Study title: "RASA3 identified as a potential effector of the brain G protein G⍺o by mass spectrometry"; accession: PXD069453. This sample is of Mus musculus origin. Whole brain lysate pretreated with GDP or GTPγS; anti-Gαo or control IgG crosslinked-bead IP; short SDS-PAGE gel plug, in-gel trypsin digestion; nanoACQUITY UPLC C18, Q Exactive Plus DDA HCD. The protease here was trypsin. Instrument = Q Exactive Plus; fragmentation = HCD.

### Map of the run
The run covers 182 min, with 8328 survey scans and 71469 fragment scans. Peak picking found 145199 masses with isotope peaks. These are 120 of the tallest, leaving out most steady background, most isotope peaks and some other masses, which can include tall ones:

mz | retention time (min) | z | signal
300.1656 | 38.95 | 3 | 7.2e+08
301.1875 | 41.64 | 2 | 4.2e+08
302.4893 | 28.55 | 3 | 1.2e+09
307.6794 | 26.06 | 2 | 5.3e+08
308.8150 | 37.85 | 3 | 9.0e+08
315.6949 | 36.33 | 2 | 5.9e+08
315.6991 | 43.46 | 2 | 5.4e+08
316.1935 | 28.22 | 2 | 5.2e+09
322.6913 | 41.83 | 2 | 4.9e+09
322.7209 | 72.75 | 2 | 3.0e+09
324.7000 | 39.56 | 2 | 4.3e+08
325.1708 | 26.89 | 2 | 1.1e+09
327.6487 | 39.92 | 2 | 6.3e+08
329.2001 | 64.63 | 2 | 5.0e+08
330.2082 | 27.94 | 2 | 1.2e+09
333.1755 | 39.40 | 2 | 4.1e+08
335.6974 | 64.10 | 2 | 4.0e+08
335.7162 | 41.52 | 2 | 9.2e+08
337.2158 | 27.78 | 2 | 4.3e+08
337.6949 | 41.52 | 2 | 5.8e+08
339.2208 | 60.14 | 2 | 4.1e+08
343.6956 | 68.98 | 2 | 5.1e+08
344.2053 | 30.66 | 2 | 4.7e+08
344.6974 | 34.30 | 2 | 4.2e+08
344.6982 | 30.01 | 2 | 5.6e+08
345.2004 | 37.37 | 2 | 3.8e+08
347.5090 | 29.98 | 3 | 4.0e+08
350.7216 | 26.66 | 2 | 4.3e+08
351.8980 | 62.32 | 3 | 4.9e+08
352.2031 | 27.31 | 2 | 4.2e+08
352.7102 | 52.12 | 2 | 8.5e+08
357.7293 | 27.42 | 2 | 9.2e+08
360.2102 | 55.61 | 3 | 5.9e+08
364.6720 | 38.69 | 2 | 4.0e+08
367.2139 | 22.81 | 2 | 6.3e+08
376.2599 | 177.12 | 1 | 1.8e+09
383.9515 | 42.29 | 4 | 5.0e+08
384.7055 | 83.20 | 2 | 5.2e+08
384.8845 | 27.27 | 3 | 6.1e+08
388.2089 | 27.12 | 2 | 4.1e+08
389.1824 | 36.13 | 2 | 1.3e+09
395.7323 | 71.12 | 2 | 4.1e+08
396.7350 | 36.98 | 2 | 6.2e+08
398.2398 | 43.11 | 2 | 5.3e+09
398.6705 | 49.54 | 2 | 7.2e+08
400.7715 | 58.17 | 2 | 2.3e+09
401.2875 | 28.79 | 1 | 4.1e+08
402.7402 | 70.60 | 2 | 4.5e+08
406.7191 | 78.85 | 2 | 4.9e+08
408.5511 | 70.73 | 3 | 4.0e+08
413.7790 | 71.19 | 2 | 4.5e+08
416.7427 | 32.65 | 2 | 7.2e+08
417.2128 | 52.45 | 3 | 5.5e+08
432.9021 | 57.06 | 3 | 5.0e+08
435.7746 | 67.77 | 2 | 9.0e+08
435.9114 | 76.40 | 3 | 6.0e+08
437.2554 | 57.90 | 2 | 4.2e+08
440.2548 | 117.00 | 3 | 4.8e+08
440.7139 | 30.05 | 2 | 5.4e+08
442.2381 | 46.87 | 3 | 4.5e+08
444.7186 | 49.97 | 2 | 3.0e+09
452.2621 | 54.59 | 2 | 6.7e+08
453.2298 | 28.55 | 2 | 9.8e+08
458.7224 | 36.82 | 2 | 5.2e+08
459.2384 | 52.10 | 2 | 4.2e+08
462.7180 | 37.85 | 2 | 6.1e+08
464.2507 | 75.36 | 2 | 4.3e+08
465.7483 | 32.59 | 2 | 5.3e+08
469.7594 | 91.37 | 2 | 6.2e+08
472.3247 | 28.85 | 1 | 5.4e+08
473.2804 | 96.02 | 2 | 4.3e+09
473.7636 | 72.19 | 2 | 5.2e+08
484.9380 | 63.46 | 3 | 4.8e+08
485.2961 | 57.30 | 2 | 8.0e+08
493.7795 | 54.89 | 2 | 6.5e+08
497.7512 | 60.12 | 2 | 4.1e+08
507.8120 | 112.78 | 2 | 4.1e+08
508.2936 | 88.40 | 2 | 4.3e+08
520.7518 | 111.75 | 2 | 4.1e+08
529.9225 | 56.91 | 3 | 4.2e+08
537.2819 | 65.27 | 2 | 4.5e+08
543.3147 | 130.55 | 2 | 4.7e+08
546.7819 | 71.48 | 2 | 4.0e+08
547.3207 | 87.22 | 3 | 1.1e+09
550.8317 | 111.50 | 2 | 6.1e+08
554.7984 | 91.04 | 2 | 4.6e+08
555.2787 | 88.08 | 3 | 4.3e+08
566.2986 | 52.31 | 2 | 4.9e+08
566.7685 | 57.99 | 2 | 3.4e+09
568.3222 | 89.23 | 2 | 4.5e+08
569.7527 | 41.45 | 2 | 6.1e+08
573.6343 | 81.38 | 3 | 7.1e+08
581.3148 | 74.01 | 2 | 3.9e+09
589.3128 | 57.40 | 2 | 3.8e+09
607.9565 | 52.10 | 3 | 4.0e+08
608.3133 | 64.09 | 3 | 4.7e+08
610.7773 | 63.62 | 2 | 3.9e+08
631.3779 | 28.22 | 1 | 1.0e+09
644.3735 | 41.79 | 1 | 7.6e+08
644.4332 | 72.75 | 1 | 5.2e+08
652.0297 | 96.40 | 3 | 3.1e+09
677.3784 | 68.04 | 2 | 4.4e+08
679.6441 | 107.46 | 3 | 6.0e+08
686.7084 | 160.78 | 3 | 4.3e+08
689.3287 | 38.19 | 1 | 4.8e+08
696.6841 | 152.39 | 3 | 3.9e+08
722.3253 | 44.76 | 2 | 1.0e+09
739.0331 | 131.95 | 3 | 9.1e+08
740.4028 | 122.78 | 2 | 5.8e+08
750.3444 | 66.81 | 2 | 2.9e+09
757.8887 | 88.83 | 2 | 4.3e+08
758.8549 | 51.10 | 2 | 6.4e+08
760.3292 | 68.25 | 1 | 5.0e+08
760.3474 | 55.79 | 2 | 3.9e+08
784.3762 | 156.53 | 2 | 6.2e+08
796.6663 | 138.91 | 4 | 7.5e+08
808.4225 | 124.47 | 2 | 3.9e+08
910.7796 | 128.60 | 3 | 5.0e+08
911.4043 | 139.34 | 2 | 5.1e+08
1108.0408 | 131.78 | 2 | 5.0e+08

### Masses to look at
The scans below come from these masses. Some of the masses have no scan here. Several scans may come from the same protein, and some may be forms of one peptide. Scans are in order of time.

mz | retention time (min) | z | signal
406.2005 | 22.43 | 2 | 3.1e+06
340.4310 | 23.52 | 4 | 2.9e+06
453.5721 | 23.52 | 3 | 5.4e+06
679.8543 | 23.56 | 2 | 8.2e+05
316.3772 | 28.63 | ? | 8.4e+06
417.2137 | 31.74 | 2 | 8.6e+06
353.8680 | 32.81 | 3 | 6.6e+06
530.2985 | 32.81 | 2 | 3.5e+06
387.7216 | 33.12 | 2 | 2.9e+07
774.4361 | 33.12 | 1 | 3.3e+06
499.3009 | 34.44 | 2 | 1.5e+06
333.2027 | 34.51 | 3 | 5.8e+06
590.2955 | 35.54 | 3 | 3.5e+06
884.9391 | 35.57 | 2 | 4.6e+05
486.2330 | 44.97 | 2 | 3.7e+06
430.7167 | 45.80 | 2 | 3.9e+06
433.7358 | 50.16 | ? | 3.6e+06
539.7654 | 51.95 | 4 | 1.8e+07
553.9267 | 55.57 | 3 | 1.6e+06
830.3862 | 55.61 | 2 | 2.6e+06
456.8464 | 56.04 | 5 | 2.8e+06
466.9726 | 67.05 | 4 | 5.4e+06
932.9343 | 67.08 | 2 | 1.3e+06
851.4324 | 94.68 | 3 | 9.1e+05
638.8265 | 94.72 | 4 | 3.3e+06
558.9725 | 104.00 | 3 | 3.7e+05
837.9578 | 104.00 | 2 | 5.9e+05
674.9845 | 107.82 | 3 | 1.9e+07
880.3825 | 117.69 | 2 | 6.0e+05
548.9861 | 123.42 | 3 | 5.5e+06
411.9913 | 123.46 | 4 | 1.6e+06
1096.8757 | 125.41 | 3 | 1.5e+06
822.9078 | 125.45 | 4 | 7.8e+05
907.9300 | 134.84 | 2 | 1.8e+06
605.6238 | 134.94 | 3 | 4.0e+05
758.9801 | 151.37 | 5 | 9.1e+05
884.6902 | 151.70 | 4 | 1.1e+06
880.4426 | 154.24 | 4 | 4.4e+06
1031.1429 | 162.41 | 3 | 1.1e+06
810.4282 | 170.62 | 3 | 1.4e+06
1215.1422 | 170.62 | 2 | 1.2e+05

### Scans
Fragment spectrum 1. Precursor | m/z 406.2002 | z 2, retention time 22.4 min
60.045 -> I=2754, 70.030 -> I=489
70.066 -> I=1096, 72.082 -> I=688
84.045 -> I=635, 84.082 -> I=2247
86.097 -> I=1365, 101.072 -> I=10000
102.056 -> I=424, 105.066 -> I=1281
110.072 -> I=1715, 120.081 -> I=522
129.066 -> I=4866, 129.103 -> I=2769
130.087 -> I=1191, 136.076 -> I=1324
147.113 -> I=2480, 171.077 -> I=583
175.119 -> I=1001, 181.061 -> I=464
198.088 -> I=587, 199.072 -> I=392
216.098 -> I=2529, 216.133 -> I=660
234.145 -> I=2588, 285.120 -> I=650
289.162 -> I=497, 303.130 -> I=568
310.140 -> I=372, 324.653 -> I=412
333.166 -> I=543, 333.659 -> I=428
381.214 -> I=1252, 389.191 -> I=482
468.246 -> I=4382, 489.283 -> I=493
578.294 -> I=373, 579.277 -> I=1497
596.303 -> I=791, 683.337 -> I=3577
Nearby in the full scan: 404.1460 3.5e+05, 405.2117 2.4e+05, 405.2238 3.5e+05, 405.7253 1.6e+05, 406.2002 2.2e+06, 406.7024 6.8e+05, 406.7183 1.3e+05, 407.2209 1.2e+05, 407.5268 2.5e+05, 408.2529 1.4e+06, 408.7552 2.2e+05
Fragment matches:
| m/z | ion |
|---|---|
| 147.113 | y1 +K |
| 234.145 | y2 +S |
| 381.214 | y3 +F |
| 468.246 | y4 +S |
| 596.303 | y5 +Q |
| 683.337 | y6 +S |
| 129.066 | b2 +GA |
| 216.098 | b3 +S |
| 129.103 | y1-H2O |
| 130.087 | y1-NH3 |
| 216.133 | y2-H2O |
| 578.294 | y5-H2O |
| 579.277 | y5-NH3 |
| 333.166 | y6-H2O++ |
| 333.659 | y6-NH3++ |
| 198.088 | b3-H2O |
| 101.072 | a2 |
| 285.120 | internal-SQS-H2O |
| 303.130 | internal-SQS |
| 60.045 | immonium S |
| 84.045 | immonium Q-NH3 |
| 84.082 | immonium K-NH3 |
| 120.081 | immonium F |
Possible identities:
  GASQSFSK	secure, 99%

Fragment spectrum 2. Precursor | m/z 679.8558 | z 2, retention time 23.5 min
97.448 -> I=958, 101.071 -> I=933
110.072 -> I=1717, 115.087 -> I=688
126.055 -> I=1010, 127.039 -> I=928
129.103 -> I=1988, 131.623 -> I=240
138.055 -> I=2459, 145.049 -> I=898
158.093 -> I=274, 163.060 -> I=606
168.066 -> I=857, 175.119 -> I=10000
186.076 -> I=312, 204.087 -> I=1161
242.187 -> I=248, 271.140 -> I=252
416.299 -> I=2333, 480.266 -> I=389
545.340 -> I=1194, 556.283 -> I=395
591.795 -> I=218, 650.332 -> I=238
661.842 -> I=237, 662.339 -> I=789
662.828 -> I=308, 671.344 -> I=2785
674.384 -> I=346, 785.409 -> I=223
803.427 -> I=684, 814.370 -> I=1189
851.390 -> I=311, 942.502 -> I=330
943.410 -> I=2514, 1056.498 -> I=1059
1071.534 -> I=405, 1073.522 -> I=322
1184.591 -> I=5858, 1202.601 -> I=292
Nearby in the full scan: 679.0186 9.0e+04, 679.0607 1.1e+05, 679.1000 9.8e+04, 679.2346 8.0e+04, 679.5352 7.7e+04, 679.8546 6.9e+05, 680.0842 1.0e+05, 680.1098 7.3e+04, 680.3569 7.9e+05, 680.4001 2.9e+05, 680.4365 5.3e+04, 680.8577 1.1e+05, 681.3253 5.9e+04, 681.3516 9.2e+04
Fragment matches:
| m/z | ion |
|---|---|
| 175.119 | y1 +R |
| 416.299 | y3 +LK |
| 545.340 | y4 +E |
| 674.384 | y5 +E |
| 803.427 | y6 +E |
| 480.266 | y7++ +R |
| 271.140 | b3 +AAQ |
| 556.283 | b5 +ER |
| 814.370 | b7 +EE |
| 943.410 | b8 +E |
| 1056.498 | b9 +L |
| 1184.591 | b10 +K |
| 158.093 | y1-NH3 |
| 785.409 | y6-H2O |
| 942.502 | y7-NH3 |
| 1071.534 | y8-NH3 |
| 115.087 | a2 |
| 671.344 | precursor-NH3++ |
| 242.187 | internal-LK |
| 101.071 | immonium Q |
Possible identities:
  AAQEREEELKR	secure, 99%

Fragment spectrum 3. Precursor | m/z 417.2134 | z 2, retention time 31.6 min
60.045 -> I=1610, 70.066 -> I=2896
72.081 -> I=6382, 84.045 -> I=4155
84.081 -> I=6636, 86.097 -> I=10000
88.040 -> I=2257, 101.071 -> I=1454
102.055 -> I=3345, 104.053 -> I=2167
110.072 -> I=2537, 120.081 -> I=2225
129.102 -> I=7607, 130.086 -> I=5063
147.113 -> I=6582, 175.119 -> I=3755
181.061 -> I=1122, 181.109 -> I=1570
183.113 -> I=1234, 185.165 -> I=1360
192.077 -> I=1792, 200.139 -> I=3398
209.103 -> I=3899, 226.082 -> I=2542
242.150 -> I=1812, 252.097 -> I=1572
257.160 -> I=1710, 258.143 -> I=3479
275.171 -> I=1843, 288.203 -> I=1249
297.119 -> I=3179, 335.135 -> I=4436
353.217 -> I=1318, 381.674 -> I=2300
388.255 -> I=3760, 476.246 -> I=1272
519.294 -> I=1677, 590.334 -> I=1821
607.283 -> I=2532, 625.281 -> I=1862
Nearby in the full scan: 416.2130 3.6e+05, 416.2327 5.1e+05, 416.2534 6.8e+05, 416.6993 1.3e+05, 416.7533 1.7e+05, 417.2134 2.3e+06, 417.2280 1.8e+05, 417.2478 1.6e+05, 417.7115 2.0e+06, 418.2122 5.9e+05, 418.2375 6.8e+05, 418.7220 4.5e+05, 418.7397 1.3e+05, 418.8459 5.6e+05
Fragment matches:
| m/z | ion |
|---|---|
| 147.113 | y1 +K |
| 275.171 | y2 +Q |
| 388.255 | y3 +L |
| 519.294 | y4 +M |
| 590.334 | y5 +A |
| 129.102 | y1-H2O |
| 130.086 | y1-NH3 |
| 257.160 | y2-H2O |
| 258.143 | y2-NH3 |
| 226.082 | b2-H2O |
| 297.119 | b3-H2O |
| 102.055 | a1 |
| 84.045 | immonium E-H2O |
| 84.081 | immonium K-NH3 |
| 86.097 | immonium L/I |
| 101.071 | immonium Q |
| 104.053 | immonium M |
Possible identities:
  ENAMLQK	secure, 99%

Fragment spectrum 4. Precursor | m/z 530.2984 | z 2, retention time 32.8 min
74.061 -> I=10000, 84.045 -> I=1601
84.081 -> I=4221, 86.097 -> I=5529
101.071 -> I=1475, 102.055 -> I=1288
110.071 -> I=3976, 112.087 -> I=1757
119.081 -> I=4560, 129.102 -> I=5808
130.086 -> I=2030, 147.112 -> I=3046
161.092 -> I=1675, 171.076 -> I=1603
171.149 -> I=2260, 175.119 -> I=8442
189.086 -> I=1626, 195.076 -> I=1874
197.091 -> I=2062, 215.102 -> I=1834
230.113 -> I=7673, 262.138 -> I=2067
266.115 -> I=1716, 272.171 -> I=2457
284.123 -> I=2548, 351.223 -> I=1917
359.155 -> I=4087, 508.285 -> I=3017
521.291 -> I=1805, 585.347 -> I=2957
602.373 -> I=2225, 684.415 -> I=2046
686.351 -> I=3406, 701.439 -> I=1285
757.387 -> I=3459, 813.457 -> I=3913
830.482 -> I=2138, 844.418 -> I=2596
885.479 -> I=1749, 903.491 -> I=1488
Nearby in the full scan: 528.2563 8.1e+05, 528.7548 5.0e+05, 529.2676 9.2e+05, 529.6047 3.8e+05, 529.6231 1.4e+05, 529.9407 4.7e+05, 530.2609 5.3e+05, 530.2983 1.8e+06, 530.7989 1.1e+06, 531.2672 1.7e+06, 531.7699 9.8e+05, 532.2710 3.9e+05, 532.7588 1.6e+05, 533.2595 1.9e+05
Fragment matches:
| m/z | ion |
|---|---|
| 175.119 | y1 +R |
| 602.373 | y5 |
| 701.439 | y6 +V |
| 351.223 | y6++ |
| 830.482 | y7 +E |
| 230.113 | b2 +TQ |
| 359.155 | b3 +E |
| 885.479 | b8 |
| 585.347 | y5-NH3 |
| 684.415 | y6-NH3 |
| 813.457 | y7-NH3 |
| 74.061 | a1 |
| 521.291 | precursor-H2O++ |
| 84.045 | immonium E-H2O |
| 86.097 | immonium L/I |
| 101.071 | immonium Q |
| 102.055 | immonium E |
| 112.087 | immonium R-NH3 |
Possible identities:
  TQEVSALRR	secure, 98%

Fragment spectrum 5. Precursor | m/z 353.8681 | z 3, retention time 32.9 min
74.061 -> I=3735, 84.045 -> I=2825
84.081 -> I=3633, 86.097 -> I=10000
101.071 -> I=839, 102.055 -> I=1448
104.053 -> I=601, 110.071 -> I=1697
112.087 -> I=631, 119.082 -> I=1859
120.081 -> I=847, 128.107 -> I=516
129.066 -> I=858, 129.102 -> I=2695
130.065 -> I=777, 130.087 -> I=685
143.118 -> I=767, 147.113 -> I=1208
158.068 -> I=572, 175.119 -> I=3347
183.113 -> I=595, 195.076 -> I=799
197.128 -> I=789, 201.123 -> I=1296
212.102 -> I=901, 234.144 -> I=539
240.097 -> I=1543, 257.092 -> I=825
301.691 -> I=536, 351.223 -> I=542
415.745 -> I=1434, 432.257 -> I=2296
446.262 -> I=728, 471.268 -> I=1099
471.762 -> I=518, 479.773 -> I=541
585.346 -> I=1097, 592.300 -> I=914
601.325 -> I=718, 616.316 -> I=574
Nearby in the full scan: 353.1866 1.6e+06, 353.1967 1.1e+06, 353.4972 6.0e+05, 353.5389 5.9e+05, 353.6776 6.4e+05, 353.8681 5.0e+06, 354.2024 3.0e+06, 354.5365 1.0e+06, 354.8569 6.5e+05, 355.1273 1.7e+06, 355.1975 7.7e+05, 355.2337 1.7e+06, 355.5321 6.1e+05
Fragment matches:
| m/z | ion |
|---|---|
| 175.119 | y1 +R |
| 301.691 | y5++ |
| 351.223 | y6++ +V |
| 415.745 | y7++ +E |
| 479.773 | y8++ +Q |
| 585.346 | y5-NH3 |
| 212.102 | b2-H2O |
| 74.061 | a1 |
| 84.045 | immonium E-H2O |
| 86.097 | immonium L/I |
| 101.071 | immonium Q |
| 102.055 | immonium E |
| 112.087 | immonium R-NH3 |
Possible identities:
  TQEVSALRR	secure, 99%

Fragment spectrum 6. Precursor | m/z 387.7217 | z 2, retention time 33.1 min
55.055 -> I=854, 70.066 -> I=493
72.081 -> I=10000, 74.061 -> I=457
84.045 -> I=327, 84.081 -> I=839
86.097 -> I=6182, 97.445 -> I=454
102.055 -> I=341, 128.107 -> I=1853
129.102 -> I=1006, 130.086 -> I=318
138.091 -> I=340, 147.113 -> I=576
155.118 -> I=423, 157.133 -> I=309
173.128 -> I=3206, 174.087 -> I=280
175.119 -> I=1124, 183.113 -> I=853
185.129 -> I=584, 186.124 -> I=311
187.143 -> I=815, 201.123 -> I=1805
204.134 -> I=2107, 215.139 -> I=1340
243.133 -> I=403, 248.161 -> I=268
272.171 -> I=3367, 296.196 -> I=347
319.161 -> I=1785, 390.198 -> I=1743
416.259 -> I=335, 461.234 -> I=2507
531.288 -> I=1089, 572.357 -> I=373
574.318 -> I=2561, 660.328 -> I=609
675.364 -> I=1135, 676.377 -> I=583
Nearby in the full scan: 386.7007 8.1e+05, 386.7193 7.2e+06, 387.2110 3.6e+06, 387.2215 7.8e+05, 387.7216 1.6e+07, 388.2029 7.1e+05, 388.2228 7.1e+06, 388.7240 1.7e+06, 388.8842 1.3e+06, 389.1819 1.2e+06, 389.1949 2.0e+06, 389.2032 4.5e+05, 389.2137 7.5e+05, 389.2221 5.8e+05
Fragment matches:
| m/z | ion |
|---|---|
| 147.113 | y1 +K |
| 204.134 | y2 +G |
| 319.161 | y3 +N[Deamidated] |
| 390.198 | y4 +A |
| 461.234 | y5 +A |
| 574.318 | y6 +L |
| 675.364 | y7 +T |
| 201.123 | b2 +VT |
| 129.102 | y1-H2O |
| 130.086 | y1-NH3 |
| 186.124 | y2-H2O |
| 183.113 | b2-H2O |
| 296.196 | b3-H2O |
| 173.128 | a2 |
| 157.133 | internal-LA-CO |
| 185.129 | internal-LA |
| 187.143 | internal-TL-CO |
| 215.139 | internal-TL |
| 72.081 | immonium V |
| 74.061 | immonium T |
| 84.081 | immonium K-NH3 |
| 86.097 | immonium L/I |
Possible identities:
  VTLAAN[Deamidated]GK	secure, 99%

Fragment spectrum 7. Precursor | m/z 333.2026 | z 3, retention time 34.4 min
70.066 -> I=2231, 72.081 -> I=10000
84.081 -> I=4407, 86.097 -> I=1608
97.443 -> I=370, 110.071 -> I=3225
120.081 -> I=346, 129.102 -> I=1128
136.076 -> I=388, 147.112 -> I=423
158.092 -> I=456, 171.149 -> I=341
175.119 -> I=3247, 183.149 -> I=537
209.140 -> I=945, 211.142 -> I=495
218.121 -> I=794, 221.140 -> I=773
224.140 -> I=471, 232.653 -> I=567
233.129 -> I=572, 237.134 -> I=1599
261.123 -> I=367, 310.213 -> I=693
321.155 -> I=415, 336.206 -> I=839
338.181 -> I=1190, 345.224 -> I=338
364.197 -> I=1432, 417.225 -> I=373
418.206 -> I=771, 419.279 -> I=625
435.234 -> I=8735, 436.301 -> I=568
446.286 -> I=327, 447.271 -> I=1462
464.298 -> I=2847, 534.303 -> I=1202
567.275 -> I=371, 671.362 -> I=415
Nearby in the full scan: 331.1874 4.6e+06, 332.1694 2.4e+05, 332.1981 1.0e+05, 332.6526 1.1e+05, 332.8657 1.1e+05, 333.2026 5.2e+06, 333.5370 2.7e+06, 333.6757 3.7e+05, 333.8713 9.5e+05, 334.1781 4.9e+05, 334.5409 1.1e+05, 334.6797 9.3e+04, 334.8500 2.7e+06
Fragment matches:
| m/z | ion |
|---|---|
| 175.119 | y1 +R |
| 338.181 | y2 +Y |
| 435.234 | y3 +P |
| 218.121 | y3++ |
| 534.303 | y4 +V |
| 671.362 | y5 +H |
| 464.298 | b4 |
| 232.653 | b4++ |
| 158.092 | y1-NH3 |
| 321.155 | y2-NH3 |
| 417.225 | y3-H2O |
| 418.206 | y3-NH3 |
| 211.142 | b2-NH3 |
| 310.213 | b3-NH3 |
| 446.286 | b4-H2O |
| 447.271 | b4-NH3 |
| 224.140 | b4-NH3++ |
| 436.301 | a4 |
| 209.140 | internal-VH-CO |
| 233.129 | internal-PY-CO |
| 237.134 | internal-VH |
| 261.123 | internal-PY |
| 336.206 | internal-VVH |
| 70.066 | immonium P |
| 72.081 | immonium V |
| 84.081 | immonium K-NH3 |
| 110.071 | immonium H |
| 136.076 | immonium Y |
Possible identities:
  KVVHVPYR	secure, 99%

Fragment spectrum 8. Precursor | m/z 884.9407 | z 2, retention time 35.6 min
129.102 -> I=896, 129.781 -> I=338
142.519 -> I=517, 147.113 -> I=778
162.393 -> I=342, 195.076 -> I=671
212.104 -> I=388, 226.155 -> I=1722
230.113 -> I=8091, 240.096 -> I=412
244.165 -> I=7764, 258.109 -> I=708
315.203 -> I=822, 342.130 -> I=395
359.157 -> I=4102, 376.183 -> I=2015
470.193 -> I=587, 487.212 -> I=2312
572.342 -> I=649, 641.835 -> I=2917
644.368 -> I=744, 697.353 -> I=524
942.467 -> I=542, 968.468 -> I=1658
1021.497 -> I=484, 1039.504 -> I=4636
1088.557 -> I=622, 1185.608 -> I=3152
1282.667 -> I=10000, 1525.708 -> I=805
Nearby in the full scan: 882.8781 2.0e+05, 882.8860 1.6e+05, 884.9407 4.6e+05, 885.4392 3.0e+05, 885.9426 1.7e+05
Fragment matches:
| m/z | ion |
|---|---|
| 147.113 | y1 +K |
| 244.165 | y2 +P |
| 315.203 | y3 +A |
| 572.342 | y6 +SVA |
| 1088.557 | y11 |
| 1185.608 | y12 +P |
| 1282.667 | y13 +P |
| 641.835 | y13++ |
| 230.113 | b2 +TQ |
| 359.157 | b3 +E |
| 487.212 | b4 +Q |
| 1525.708 | b15 |
| 129.102 | y1-H2O |
| 226.155 | y2-H2O |
| 697.353 | y14-NH3++ |
| 212.104 | b2-H2O |
| 342.130 | b3-NH3 |
| 470.193 | b4-NH3 |
| 240.096 | internal-QE-H2O |
| 258.109 | internal-QE |
Possible identities:
  TQEQPPGSKEDSVAAPK	secure, 99%

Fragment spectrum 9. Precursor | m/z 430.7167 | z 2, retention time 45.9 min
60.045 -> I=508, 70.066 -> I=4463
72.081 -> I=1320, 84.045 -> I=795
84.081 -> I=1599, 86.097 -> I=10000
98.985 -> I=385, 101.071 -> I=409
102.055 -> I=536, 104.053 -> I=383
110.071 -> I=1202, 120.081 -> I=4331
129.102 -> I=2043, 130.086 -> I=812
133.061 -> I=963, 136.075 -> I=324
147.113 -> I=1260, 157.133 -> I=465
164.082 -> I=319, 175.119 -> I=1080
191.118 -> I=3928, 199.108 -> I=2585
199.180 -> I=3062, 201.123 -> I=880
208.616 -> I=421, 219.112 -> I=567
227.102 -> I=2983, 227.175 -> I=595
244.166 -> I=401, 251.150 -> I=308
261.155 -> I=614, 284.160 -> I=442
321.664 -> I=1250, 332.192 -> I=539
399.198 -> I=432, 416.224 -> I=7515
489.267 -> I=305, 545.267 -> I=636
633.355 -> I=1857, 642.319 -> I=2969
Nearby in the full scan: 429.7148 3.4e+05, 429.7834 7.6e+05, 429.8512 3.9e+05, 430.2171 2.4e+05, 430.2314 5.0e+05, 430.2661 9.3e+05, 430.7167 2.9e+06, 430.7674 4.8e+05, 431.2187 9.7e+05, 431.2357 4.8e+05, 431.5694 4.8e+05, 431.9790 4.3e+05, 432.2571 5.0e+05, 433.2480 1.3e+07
Fragment matches:
| m/z | ion |
|---|---|
| 175.119 | y1 +R |
| 416.224 | y4 +PGS |
| 208.616 | y4++ |
| 545.267 | y5 +E |
| 642.319 | y6 +P |
| 321.664 | y6++ |
| 219.112 | b2 +AF |
| 399.198 | y4-NH3 |
| 191.118 | a2 |
| 199.108 | internal-PE-CO |
| 227.102 | internal-PE |
| 60.045 | immonium S |
| 70.066 | immonium P |
| 84.045 | immonium E-H2O |
| 102.055 | immonium E |
| 120.081 | immonium F |
Possible identities:
  AFPEPGSR	probable, 95%

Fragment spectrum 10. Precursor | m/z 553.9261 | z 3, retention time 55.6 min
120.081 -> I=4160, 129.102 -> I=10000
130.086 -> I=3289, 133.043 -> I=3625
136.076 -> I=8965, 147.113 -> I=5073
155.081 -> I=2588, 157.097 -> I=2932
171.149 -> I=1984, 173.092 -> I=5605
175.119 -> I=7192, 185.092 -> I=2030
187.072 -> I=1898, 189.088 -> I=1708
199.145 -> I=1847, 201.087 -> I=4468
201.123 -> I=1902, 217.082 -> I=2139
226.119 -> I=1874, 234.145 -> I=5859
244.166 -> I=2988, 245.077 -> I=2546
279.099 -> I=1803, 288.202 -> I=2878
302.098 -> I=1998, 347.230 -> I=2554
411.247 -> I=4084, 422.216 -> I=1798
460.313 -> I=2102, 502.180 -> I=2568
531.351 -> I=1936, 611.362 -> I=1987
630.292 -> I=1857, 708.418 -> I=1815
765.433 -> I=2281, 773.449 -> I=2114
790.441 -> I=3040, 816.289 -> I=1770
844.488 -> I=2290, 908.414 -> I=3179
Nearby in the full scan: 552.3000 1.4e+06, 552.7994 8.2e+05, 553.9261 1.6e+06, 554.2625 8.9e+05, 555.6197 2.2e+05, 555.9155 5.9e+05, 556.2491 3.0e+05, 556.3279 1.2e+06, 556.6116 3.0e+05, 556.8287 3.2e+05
Fragment matches:
| m/z | ion |
|---|---|
| 147.113 | y1 +K |
| 234.145 | y2 +S |
| 347.230 | y3 +I |
| 460.313 | y4 +L |
| 531.351 | y5 +A |
| 773.449 | y7 +NQ |
| 844.488 | y8 +A |
| 201.087 | b2 +AE |
| 502.180 | b5 +GED |
| 816.289 | b8 +PGC[Carbamidomethyl] |
| 129.102 | y1-H2O |
| 130.086 | y1-NH3 |
| 173.092 | a2 |
| 302.098 | internal-GED |
| 133.043 | immonium C(cam) |
Possible identities:
  AEGEDPGC[Carbamidomethyl]ANQALISK	secure, 99%

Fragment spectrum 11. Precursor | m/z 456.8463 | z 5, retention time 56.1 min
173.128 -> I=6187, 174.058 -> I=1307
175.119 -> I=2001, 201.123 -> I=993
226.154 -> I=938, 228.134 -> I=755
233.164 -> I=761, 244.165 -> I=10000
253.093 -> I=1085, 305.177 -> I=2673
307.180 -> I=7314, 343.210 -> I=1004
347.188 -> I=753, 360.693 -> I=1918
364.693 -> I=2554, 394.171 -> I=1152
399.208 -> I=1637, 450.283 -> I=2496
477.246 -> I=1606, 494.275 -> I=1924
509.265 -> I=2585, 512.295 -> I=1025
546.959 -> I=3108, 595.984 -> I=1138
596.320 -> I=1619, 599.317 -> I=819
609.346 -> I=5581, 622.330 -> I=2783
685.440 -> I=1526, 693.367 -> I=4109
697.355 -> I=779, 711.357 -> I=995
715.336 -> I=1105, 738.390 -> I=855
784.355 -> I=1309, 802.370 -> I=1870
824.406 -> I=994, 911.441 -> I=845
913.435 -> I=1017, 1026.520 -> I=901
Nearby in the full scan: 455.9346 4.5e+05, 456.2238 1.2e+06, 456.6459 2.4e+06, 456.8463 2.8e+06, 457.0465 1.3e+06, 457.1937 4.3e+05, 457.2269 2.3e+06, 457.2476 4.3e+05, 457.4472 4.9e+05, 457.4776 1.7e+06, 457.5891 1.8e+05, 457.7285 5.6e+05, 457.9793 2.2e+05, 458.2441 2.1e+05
Fragment matches:
| m/z | ion |
|---|---|
| 175.119 | y1 +R |
| 343.210 | y3 +PA |
| 307.180 | y6++ +GGR |
| 364.693 | y7++ +N[Deamidated] |
| 599.317 | y12++ |
| 509.265 | y15+++ +GDR |
| 546.959 | y16+++ +L |
| 595.984 | y17+++ +F |
| 494.275 | b4 |
| 596.320 | y6-NH3 |
| 711.357 | y7-NH3 |
| 477.246 | b4-NH3 |
Possible identities:
  KIDHFLGDRPTATVN[Deamidated]GGRPAR as its M+1 isotope	favoured, 65%

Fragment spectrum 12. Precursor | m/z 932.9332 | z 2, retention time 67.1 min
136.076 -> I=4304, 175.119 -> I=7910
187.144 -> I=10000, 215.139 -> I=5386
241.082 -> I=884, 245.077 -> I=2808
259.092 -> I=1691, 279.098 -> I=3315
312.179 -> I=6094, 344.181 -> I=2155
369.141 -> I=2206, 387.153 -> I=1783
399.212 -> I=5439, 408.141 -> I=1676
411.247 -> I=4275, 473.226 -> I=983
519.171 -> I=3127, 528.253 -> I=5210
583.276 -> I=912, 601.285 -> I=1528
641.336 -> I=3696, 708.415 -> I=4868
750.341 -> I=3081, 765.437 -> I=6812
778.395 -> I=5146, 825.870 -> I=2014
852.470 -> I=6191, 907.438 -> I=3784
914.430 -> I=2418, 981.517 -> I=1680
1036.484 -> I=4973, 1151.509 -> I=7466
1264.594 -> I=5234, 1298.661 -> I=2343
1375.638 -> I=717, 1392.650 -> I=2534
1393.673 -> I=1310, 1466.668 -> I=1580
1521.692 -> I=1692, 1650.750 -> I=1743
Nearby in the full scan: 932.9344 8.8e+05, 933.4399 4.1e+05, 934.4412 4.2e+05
Fragment matches:
| m/z | ion |
|---|---|
| 175.119 | y1 +R |
| 312.179 | y2 +H |
| 399.212 | y3 +S |
| 528.253 | y4 +E |
| 641.336 | y5 +L |
| 778.395 | y6 +H |
| 907.438 | y7 +E |
| 1036.484 | y8 +E |
| 1151.509 | y9 +D |
| 1264.594 | y10 +L |
| 1392.650 | y11 +Q |
| 1521.692 | y12 +E |
| 1650.750 | y13 +E |
| 825.870 | y13++ |
| 215.139 | b2 +TI |
| 344.181 | b3 +E |
| 473.226 | b4 +E |
| 601.285 | b5 +Q |
| 1466.668 | b12 |
| 1375.638 | y11-NH3 |
| 583.276 | b5-H2O |
| 187.144 | a2 |
| 241.082 | internal-EE-H2O |
| 245.077 | internal-DE |
| 259.092 | internal-EE |
| 369.141 | internal-EEQ-H2O |
| 387.153 | internal-EEQ |
Possible identities:
  TIEEQLDEEHLESHR	secure, 99%

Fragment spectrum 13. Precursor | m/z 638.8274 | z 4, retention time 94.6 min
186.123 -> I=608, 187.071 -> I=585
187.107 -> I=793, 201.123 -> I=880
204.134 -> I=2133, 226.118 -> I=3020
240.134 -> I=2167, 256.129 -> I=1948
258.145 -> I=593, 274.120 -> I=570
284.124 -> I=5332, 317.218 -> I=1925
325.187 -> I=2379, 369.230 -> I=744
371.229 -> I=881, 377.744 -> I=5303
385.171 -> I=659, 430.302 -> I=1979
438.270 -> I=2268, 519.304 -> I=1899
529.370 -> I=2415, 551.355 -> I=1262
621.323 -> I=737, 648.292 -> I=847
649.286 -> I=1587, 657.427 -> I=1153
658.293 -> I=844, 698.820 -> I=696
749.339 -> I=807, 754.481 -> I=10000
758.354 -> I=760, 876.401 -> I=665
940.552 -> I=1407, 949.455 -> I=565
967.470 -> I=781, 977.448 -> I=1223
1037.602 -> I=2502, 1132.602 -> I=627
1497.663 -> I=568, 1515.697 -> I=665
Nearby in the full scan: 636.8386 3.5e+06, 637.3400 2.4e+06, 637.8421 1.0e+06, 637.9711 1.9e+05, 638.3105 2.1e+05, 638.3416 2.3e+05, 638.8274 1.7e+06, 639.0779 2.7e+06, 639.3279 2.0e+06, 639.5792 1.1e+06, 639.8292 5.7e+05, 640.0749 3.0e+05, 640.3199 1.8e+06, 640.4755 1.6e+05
Fragment matches:
| m/z | ion |
|---|---|
| 204.134 | y2 +GK |
| 317.218 | y3 +L |
| 430.302 | y4 +L |
| 529.370 | y5 +V |
| 657.427 | y6 +Q |
| 754.481 | y7 +P |
| 377.744 | y7++ |
| 940.552 | y9 +GE |
| 1037.602 | y10 +P |
| 519.304 | y10++ |
| 258.145 | b2 +EK |
| 371.229 | b3 +I |
| 967.470 | b8 |
| 658.293 | b11++ +C[Carbamidomethyl]TS |
| 1515.697 | b13 +VT |
| 758.354 | b13++ |
| 186.123 | y2-H2O |
| 187.107 | y2-NH3 |
| 369.230 | y7-NH3++ |
| 240.134 | b2-H2O |
| 949.455 | b8-H2O |
| 649.286 | b11-H2O++ |
| 698.820 | b12-H2O++ |
| 749.339 | b13-H2O++ |
| 187.071 | internal-EG |
| 201.123 | internal-VT |
| 226.118 | internal-PQ |
| 256.129 | internal-TPG |
| 274.120 | internal-IC[Carbamidomethyl] |
| 284.124 | internal-PGE |
| 325.187 | internal-PQV |
| 385.171 | internal-TPGE |
| 438.270 | internal-PQVL |
| 551.355 | internal-PQVLL |
Possible identities:
  EKIEGC[Carbamidomethyl]HIC[Carbamidomethyl]TSVTPGEPQVLLGK	secure, 99%

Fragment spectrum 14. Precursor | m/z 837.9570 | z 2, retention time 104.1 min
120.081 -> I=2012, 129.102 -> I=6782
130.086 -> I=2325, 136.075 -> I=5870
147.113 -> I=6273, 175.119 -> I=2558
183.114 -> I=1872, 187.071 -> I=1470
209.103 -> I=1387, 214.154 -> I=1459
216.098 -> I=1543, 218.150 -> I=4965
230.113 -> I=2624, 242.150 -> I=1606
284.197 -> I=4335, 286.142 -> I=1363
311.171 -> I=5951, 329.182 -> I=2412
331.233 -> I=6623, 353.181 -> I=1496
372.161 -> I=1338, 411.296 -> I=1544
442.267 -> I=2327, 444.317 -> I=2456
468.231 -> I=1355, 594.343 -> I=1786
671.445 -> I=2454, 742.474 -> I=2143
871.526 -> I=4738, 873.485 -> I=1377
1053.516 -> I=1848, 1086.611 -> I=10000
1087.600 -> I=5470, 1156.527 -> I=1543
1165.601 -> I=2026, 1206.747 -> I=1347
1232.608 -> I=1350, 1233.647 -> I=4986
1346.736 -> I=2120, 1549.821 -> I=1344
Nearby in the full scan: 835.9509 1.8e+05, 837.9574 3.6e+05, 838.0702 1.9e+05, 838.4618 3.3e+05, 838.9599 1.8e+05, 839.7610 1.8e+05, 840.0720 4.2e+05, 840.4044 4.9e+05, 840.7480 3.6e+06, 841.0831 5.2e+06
Fragment matches:
| m/z | ion |
|---|---|
| 147.113 | y1 +K |
| 218.150 | y2 +A |
| 331.233 | y3 +L |
| 444.317 | y4 +L |
| 671.445 | y6 +NL |
| 742.474 | y7 +A |
| 871.526 | y8 +E |
| 1086.611 | y10 +SQ |
| 1233.647 | y11 +M[Oxidation] |
| 1346.736 | y12 +L |
| 329.182 | b3 +VTQ |
| 442.267 | b4 +L |
| 129.102 | y1-H2O |
| 130.086 | y1-NH3 |
| 183.114 | b2-H2O |
| 311.171 | b3-H2O |
| 214.154 | internal-QL-CO |
| 216.098 | internal-SQ |
| 230.113 | internal-TQ |
| 242.150 | internal-QL |
| 411.296 | internal-LLLA |
Possible identities:
  VTQLM[Oxidation]SQEANLLLAK	secure, 99%

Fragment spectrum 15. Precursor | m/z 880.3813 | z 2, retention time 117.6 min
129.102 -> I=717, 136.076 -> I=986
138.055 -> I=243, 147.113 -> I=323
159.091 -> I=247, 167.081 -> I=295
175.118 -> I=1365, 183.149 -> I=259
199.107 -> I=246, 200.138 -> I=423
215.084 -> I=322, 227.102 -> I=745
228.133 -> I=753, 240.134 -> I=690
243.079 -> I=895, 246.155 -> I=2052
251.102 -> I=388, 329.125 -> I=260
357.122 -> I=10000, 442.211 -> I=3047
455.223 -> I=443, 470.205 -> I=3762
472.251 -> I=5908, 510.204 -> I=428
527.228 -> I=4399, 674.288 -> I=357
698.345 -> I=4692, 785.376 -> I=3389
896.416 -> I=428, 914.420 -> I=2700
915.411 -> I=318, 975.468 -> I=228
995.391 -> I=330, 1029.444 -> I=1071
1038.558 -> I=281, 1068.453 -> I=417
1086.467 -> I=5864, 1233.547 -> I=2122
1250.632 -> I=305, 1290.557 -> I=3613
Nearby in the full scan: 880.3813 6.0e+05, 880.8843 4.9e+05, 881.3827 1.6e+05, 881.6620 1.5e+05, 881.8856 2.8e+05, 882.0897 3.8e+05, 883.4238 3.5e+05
Fragment matches:
| m/z | ion |
|---|---|
| 175.118 | y1 +R |
| 246.155 | y2 +A |
| 472.251 | y4 +PE |
| 698.345 | y6 +PE |
| 785.376 | y7 +S |
| 914.420 | y8 +E |
| 1029.444 | y9 +D |
| 1086.467 | y10 +G |
| 1290.557 | y12 +GF |
| 243.079 | b2 +[Gln->pyro-Glu]-QM |
| 357.122 | b3 +N |
| 470.205 | b4 +L |
| 527.228 | b5 +G |
| 674.288 | b6 +F |
| 455.223 | y4-NH3 |
| 896.416 | y8-H2O |
| 1068.453 | y10-H2O |
| 510.204 | b5-NH3 |
| 215.084 | a2 |
| 329.125 | a3 |
| 442.211 | a4 |
| 199.107 | internal-PE-CO |
| 200.138 | internal-NL-CO |
| 227.102 | internal-PE |
| 228.133 | internal-NL |
Possible identities:
  [Gln->pyro-Glu]-QMNLGFGDESPEPEAR	secure, 99%

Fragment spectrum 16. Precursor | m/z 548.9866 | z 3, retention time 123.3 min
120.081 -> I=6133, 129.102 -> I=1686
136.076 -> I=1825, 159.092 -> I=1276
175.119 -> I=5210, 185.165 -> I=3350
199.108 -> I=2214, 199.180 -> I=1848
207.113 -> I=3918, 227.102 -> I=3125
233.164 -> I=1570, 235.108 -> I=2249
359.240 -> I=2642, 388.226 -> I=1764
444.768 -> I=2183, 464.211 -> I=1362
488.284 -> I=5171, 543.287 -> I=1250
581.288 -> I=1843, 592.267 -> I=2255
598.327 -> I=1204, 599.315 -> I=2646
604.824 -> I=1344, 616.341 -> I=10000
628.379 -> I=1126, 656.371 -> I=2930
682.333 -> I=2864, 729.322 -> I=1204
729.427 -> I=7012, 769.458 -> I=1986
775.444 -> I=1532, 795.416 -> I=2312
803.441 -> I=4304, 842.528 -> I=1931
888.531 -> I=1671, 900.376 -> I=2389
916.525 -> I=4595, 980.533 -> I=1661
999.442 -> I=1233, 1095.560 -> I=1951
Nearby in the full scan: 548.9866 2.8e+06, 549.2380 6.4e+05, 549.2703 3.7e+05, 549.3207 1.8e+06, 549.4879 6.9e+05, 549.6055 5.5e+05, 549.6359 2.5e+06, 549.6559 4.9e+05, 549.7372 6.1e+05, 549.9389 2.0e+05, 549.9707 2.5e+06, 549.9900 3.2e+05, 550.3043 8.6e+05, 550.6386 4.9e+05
Fragment matches:
| m/z | ion |
|---|---|
| 175.119 | y1 +R |
| 359.240 | y3 +AL |
| 488.284 | y4 +E |
| 616.341 | y5 +Q |
| 729.427 | y6 +L |
| 543.287 | b4 |
| 656.371 | b5 +L |
| 803.441 | b6 +F |
| 916.525 | b7 +L |
| 598.327 | y5-H2O |
| 599.315 | y5-NH3 |
| 628.379 | a5 |
| 775.444 | a6 |
| 888.531 | a7 |
| 120.081 | immonium F |
Possible identities:
  KREELFLLQEALR	secure, 99%

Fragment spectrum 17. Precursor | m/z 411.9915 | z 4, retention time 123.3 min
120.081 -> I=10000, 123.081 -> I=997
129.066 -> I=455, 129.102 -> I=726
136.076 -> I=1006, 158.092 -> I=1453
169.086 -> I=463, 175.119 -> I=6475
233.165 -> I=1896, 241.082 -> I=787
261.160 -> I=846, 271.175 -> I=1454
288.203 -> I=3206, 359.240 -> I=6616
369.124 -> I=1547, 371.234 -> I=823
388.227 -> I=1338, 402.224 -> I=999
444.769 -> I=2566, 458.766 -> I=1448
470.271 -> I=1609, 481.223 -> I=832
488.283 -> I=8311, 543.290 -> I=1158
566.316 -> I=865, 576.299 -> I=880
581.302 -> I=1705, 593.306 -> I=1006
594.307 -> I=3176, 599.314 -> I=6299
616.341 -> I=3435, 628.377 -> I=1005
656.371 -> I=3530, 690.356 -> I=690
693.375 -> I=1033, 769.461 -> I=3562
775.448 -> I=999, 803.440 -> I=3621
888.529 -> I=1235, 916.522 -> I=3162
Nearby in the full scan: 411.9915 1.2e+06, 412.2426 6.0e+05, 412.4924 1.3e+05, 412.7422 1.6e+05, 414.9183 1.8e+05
The same neutral mass as scan 16, at another charge and at about the same time. Shared peaks include that scan's b4, b5, b6, b7, y1, y3, y4 and y5.
Fragment matches:
| m/z | ion |
|---|---|
| 175.119 | y1 +R |
| 288.203 | y2 +L |
| 359.240 | y3 +A |
| 488.283 | y4 +E |
| 616.341 | y5 +Q |
| 543.290 | b4 |
| 656.371 | b5 +L |
| 803.440 | b6 +F |
| 402.224 | b6++ |
| 916.522 | b7 +L |
| 458.766 | b7++ |
| 158.092 | y1-NH3 |
| 271.175 | y2-NH3 |
| 470.271 | y4-H2O |
| 599.314 | y5-NH3 |
| 628.377 | a5 |
| 775.448 | a6 |
| 888.529 | a7 |
| 233.165 | internal-LF-CO |
| 261.160 | internal-LF |
| 120.081 | immonium F |
Possible identities:
  KREELFLLQEALR	secure, 99%

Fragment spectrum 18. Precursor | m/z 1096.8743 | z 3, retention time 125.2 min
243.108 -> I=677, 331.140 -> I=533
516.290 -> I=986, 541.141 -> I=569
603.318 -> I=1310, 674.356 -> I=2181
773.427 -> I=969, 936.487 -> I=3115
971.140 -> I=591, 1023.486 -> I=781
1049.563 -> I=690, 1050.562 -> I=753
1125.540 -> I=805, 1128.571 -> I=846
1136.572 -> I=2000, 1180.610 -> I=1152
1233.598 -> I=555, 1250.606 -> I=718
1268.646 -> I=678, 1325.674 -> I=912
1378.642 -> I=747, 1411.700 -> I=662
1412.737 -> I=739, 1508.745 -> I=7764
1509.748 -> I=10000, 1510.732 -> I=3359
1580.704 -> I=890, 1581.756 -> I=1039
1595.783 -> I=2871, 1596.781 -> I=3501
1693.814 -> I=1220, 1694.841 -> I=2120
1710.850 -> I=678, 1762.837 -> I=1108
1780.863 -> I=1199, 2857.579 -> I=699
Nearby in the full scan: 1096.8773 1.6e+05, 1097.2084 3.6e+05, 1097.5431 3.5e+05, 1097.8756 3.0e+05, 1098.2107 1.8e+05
Fragment matches:
| m/z | ion |
|---|---|
| 516.290 | y5 |
| 603.318 | y6 +S |
| 674.356 | y7 +A |
| 773.427 | y8 +V |
| 936.487 | y9 +Y |
| 1049.563 | y10 +L |
| 1180.610 | y11 +M |
| 1411.700 | y14 +SGS |
| 1508.745 | y15 +P |
| 1595.783 | y16 +S |
| 1023.486 | b10 |
| 1136.572 | b11 +I |
| 1250.606 | b12 +N |
| 1693.814 | b16 |
| 1780.863 | b17 +S |
| 1233.598 | b12-NH3 |
| 1762.837 | b17-H2O |
| 1378.642 | b27-NH3++ |
| 243.108 | internal-NQ |
| 331.140 | internal-QMA |
| 1050.562 | y10 iso1 |
| 1509.748 | y15 iso1 |
| 1596.781 | y16 iso1 |
Possible identities:
  AITSAQGEHQINQMALSPSGSMLYVASGNAVR	probable, 90%

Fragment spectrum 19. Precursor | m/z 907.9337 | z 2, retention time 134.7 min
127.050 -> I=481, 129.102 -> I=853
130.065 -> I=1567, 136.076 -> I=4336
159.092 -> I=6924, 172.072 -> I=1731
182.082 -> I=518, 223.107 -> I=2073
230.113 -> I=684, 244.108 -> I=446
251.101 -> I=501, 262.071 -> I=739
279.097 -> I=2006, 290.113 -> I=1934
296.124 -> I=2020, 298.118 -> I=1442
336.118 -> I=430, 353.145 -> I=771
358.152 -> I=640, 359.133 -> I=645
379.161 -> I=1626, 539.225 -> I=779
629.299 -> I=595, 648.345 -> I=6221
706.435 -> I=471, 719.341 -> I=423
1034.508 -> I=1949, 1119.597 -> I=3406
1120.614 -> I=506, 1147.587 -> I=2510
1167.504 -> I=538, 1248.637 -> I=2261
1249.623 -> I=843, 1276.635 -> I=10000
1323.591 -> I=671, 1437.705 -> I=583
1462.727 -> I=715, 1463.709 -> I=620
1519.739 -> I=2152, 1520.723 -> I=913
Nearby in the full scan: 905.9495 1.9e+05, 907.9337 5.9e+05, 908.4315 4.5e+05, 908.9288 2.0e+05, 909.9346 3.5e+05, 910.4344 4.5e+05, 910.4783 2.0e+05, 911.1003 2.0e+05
Fragment matches:
| m/z | ion |
|---|---|
| 182.082 | y1 +Y |
| 296.124 | y2 +N |
| 353.145 | y3 +G |
| 539.225 | y4 +W |
| 1167.504 | y10 |
| 251.101 | b2 +SY |
| 379.161 | b3 +Q |
| 648.345 | b5 +LR |
| 1034.508 | b9 |
| 1147.587 | b10 +I |
| 1276.635 | b11 +E |
| 1462.727 | b12 +W |
| 1519.739 | b13 +G |
| 279.097 | y2-NH3 |
| 336.118 | y3-NH3 |
| 223.107 | a2 |
| 1119.597 | a10 |
| 1248.637 | a11 |
| 172.072 | internal-GN |
| 244.108 | internal-WG |
| 358.152 | internal-WGN |
| 629.299 | internal-PGTMIE |
| 136.076 | immonium Y |
| 159.092 | immonium W |
Possible identities:
  SYQLRPGTMIEWGNY	secure, 99%

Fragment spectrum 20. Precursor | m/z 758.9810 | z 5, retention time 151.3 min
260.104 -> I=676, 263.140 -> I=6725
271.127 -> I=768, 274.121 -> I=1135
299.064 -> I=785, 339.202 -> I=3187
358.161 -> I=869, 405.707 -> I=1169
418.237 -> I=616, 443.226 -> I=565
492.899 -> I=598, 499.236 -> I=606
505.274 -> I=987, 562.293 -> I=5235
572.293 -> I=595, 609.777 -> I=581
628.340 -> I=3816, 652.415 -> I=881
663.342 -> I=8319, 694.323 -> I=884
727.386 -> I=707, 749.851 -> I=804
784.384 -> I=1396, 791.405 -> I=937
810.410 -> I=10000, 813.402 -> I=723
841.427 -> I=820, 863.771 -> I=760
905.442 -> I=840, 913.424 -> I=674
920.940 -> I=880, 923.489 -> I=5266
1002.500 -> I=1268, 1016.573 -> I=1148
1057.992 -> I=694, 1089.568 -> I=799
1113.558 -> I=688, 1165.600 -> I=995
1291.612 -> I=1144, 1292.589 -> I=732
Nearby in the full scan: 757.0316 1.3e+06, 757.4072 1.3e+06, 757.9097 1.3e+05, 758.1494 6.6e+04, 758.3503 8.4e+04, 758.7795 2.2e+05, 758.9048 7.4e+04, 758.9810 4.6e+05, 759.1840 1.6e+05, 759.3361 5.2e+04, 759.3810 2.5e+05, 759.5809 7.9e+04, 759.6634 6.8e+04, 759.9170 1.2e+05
Fragment matches:
| m/z | ion |
|---|---|
| 418.237 | y3 +KDR |
| 505.274 | y4 +S |
| 562.293 | y5 +G |
| 663.342 | y6 +T |
| 810.410 | y7 +F |
| 405.707 | y7++ |
| 923.489 | y8 +L |
| 1165.600 | y10 +EL |
| 784.384 | y14++ |
| 920.940 | y16++ +C[Carbamidomethyl]L |
| 1002.500 | y27+++ |
| 813.402 | b15++ |
| 274.121 | internal-C[Carbamidomethyl]I |
| 339.202 | internal-PLQ |
| 358.161 | internal-DEL |
| 499.236 | internal-PLQC[Carbamidomethyl] |
Possible identities:
  TAPLQC[Carbamidomethyl]ISMAEGHTKPILC[Carbamidomethyl]LDATDELLFTGSKDR as its M+2 isotope	probable, 90%

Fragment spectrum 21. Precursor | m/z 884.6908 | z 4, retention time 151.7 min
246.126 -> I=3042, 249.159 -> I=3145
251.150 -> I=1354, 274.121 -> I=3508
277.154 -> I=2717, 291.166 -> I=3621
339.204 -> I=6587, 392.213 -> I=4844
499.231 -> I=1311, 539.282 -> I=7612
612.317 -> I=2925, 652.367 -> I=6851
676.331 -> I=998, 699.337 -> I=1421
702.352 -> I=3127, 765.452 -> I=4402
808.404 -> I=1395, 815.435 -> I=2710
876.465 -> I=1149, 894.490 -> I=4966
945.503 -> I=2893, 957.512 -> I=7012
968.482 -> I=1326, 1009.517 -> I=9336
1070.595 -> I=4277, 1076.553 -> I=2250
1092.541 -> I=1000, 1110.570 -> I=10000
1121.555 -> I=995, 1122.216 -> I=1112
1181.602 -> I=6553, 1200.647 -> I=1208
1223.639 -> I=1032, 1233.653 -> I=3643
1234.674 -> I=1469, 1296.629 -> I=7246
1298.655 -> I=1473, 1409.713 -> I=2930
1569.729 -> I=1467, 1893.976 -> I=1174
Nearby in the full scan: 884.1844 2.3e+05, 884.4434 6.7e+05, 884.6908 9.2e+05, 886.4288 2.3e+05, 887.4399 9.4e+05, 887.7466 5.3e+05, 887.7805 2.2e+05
Fragment matches:
| m/z | ion |
|---|---|
| 291.166 | y3 +GSK |
| 392.213 | y4 +T |
| 539.282 | y5 +F |
| 652.367 | y6 +L |
| 765.452 | y7 +L |
| 894.490 | y8 +E |
| 1009.517 | y9 +D |
| 1110.570 | y10 +T |
| 1181.602 | y11 +A |
| 1296.629 | y12 +D |
| 1409.713 | y13 +L |
| 246.126 | internal-C[Carbamidomethyl]I-CO |
| 274.121 | internal-C[Carbamidomethyl]I |
| 339.204 | internal-PLQ |
| 499.231 | internal-PLQC[Carbamidomethyl] |
| 612.317 | internal-PLQC[Carbamidomethyl]I |
Possible identities:
  TAPLQC[Carbamidomethyl]ISM[Oxidation]AEGHTKPILC[Carbamidomethyl]LDATDELLFTGSK as its M+2 isotope	probable, 85%

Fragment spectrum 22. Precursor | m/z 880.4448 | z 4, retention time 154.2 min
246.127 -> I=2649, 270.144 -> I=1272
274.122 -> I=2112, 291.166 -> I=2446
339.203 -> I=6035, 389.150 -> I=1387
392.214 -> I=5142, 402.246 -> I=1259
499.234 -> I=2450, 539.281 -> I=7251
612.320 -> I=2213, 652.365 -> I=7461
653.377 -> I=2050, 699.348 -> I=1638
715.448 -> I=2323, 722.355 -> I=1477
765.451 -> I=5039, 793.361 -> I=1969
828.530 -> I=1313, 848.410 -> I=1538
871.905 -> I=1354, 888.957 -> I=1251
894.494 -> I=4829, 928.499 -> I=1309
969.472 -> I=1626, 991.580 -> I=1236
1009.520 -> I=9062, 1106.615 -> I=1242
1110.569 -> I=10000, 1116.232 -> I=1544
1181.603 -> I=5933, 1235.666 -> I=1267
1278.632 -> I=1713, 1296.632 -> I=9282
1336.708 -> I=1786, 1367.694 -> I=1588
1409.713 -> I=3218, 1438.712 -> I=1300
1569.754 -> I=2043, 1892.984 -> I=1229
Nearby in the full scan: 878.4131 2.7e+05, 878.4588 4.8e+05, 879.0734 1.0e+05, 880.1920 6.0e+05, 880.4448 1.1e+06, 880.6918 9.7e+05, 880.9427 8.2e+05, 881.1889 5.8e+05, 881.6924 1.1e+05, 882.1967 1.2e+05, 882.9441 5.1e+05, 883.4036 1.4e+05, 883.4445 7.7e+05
Fragment matches:
| m/z | ion |
|---|---|
| 291.166 | y3 +GSK |
| 392.214 | y4 +T |
| 539.281 | y5 +F |
| 652.365 | y6 +L |
| 765.451 | y7 +L |
| 894.494 | y8 +E |
| 1009.520 | y9 +D |
| 1110.569 | y10 +T |
| 1181.603 | y11 +A |
| 1296.632 | y12 +D |
| 1409.713 | y13 +L |
| 1569.754 | y14 +C[Carbamidomethyl] |
| 1892.984 | y17 +PIL |
| 270.144 | b3 +TAP |
| 1278.632 | y12-H2O |
| 246.127 | internal-C[Carbamidomethyl]I-CO |
| 274.122 | internal-C[Carbamidomethyl]I |
| 339.203 | internal-PLQ |
| 389.150 | internal-C[Carbamidomethyl]LD |
| 499.234 | internal-PLQC[Carbamidomethyl] |
| 612.320 | internal-PLQC[Carbamidomethyl]I |
| 699.348 | internal-PLQC[Carbamidomethyl]IS |
Possible identities:
  TAPLQC[Carbamidomethyl]ISMAEGHTKPILC[Carbamidomethyl]LDATDELLFTGSK as its M+1 isotope	probable, 90%

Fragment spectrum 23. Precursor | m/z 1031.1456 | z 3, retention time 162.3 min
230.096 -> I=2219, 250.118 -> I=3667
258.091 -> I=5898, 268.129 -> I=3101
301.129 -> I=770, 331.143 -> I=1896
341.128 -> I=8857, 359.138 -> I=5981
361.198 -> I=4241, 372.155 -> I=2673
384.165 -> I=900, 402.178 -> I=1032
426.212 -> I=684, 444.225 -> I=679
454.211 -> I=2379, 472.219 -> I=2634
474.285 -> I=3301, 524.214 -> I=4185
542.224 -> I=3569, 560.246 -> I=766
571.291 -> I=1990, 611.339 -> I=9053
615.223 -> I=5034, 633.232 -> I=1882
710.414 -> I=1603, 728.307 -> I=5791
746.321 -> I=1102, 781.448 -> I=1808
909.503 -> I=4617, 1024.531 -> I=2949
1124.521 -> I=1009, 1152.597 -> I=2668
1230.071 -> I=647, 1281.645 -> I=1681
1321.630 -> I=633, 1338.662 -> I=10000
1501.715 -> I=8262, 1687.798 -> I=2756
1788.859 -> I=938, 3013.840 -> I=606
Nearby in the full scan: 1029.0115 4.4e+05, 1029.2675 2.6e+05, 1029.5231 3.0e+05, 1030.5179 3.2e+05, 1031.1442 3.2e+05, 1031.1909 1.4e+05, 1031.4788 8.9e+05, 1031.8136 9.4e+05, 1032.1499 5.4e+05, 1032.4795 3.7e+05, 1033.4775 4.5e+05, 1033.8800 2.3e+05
Fragment matches:
| m/z | ion |
|---|---|
| 361.198 | y2 +WR |
| 474.285 | y3 +L |
| 611.339 | y4 +H |
| 710.414 | y5 +V |
| 781.448 | y6 +A |
| 909.503 | y7 +Q |
| 1024.531 | y8 +D |
| 1152.597 | y9 +Q |
| 1281.645 | y10 +E |
| 1338.662 | y11 +G |
| 1501.715 | y12 +Y |
| 1687.798 | y13 +W |
| 1788.859 | y14 +T |
| 372.155 | b3 +[Gln->pyro-Glu]-QYP |
| 633.232 | b5 +C[Carbamidomethyl]T |
| 746.321 | b6 +L |
| 1321.630 | y11-NH3 |
| 615.223 | b5-H2O |
| 728.307 | b6-H2O |
| 230.096 | internal-PC[Carbamidomethyl]-CO |
| 258.091 | internal-PC[Carbamidomethyl] |
| 301.129 | internal-WN |
| 341.128 | internal-PC[Carbamidomethyl]T-H2O |
| 359.138 | internal-PC[Carbamidomethyl]T |
| 384.165 | internal-TWN-H2O |
| 402.178 | internal-TWN |
| 444.225 | internal-VGTW |
| 472.219 | internal-PC[Carbamidomethyl]TL |
| 571.291 | internal-PC[Carbamidomethyl]TLV |
Possible identities:
  [Gln->pyro-Glu]-QYPC[Carbamidomethyl]TLVGTWNTWYGEQDQAVHLWR	secure, 99%

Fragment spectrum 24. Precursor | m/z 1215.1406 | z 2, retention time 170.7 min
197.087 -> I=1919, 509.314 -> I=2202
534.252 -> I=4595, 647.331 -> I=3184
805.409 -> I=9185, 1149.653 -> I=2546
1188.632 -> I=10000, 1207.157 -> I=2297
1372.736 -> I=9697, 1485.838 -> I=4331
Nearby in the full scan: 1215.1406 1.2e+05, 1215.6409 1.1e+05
Fragment matches:
| m/z | ion |
|---|---|
| 534.252 | y5 |
| 647.331 | y6 +L |
| 805.409 | y8 +SA |
| 1188.632 | y12 |
| 1372.736 | y14 +AL |
| 1485.838 | y15 +L |
Possible identities:
  EGISINC[Carbamidomethyl]GLLALGNVISALGDQSK	probable, 90%

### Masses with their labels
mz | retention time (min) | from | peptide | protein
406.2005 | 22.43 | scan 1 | GASQSFSK | Kif21b
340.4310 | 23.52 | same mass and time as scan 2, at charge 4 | AAQEREEELKR | Pakap
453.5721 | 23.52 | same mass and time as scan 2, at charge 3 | AAQEREEELKR | Pakap
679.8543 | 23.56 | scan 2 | AAQEREEELKR | Pakap
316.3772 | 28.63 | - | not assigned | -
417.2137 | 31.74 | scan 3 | ENAMLQK | Kif21b
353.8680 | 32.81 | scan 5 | TQEVSALRR | Kif21b
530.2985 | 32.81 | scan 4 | TQEVSALRR | Kif21b
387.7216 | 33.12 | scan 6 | VTLAAN[Deamidated]GK | Slc1a2
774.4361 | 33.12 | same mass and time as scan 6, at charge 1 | VTLAAN[Deamidated]GK | Slc1a2
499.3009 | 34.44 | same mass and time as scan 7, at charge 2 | KVVHVPYR | Kif21b
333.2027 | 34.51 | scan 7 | KVVHVPYR | Kif21b
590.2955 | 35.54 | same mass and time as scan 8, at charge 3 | TQEQPPGSKEDSVAAPK | Arhgap23
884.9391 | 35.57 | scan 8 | TQEQPPGSKEDSVAAPK | Arhgap23
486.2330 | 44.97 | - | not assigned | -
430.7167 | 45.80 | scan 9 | AFPEPGSR | Arhgap23
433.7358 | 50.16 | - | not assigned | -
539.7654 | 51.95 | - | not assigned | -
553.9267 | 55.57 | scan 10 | AEGEDPGC[Carbamidomethyl]ANQALISK | Arhgap23
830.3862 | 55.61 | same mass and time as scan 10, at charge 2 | AEGEDPGC[Carbamidomethyl]ANQALISK | Arhgap23
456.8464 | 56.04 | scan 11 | KIDHFLGDRPTATVN[Deamidated]GGRPAR as its M+1 isotope (uncertain) | Kif21b, if the peptide is right
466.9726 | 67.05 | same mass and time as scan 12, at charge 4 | TIEEQLDEEHLESHR | Pakap
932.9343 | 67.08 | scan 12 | TIEEQLDEEHLESHR | Pakap
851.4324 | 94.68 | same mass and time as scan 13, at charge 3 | EKIEGC[Carbamidomethyl]HIC[Carbamidomethyl]TSVTPGEPQVLLGK | Kif21b
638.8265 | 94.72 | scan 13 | EKIEGC[Carbamidomethyl]HIC[Carbamidomethyl]TSVTPGEPQVLLGK | Kif21b
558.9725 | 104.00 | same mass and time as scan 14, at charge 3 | VTQLM[Oxidation]SQEANLLLAK | Kif21b
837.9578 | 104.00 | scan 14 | VTQLM[Oxidation]SQEANLLLAK | Kif21b
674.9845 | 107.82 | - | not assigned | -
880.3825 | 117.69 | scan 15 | [Gln->pyro-Glu]-QMNLGFGDESPEPEAR | Arhgap23
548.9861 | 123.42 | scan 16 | KREELFLLQEALR | Kif21b
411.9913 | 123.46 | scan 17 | KREELFLLQEALR | Kif21b
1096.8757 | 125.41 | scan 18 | AITSAQGEHQINQMALSPSGSMLYVASGNAVR | Kif21b
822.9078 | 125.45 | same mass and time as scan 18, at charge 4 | AITSAQGEHQINQMALSPSGSMLYVASGNAVR | Kif21b
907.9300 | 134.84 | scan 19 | SYQLRPGTMIEWGNY | Nipsnap2
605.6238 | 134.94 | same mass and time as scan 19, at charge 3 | SYQLRPGTMIEWGNY | Nipsnap2
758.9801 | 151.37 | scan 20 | TAPLQC[Carbamidomethyl]ISMAEGHTKPILC[Carbamidomethyl]LDATDELLFTGSKDR as its M+2 isotope | Kif21b
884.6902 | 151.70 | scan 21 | TAPLQC[Carbamidomethyl]ISM[Oxidation]AEGHTKPILC[Carbamidomethyl]LDATDELLFTGSK as its M+2 isotope | Kif21b
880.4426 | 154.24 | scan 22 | TAPLQC[Carbamidomethyl]ISMAEGHTKPILC[Carbamidomethyl]LDATDELLFTGSK as its M+1 isotope | Kif21b
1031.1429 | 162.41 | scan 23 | [Gln->pyro-Glu]-QYPC[Carbamidomethyl]TLVGTWNTWYGEQDQAVHLWR | Nipsnap2
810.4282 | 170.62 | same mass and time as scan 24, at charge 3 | EGISINC[Carbamidomethyl]GLLALGNVISALGDQSK | Kif21b
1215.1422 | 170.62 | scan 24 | EGISINC[Carbamidomethyl]GLLALGNVISALGDQSK | Kif21b

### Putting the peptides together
- Scans 1, 3, 4, 5, 7, 13, 14, 16, 17, 18, 20, 21, 22 and 24: 11 peptides of Kinesin-like protein KIF21B (Kif21b, Q9QXL1). These scans cover residues 22-44, 293-324, 424-430, 453-467, 817-825, 904-911, 947-959, 1297-1330 and 1407-1438 of its 1668 residues. Scan 11 may belong here too.
- Scans 2 and 12: 2 peptides of PALM2-AKAP2 fusion protein (Pakap, O54931). These scans cover residues 445-459 and 944-954 of its 1089 residues.
- Scans 8, 9, 10 and 15: 4 peptides of Rho GTPase-activating protein 23 (Arhgap23, Q69ZH9). These scans cover residues 269-276, 506-521, 805-820 and 864-880 of its 1483 residues.
- Scans 19 and 23: 2 peptides of Protein NipSnap homolog 2 (Nipsnap2, O55126). These scans cover residues 100-124 and 186-200 of its 281 residues.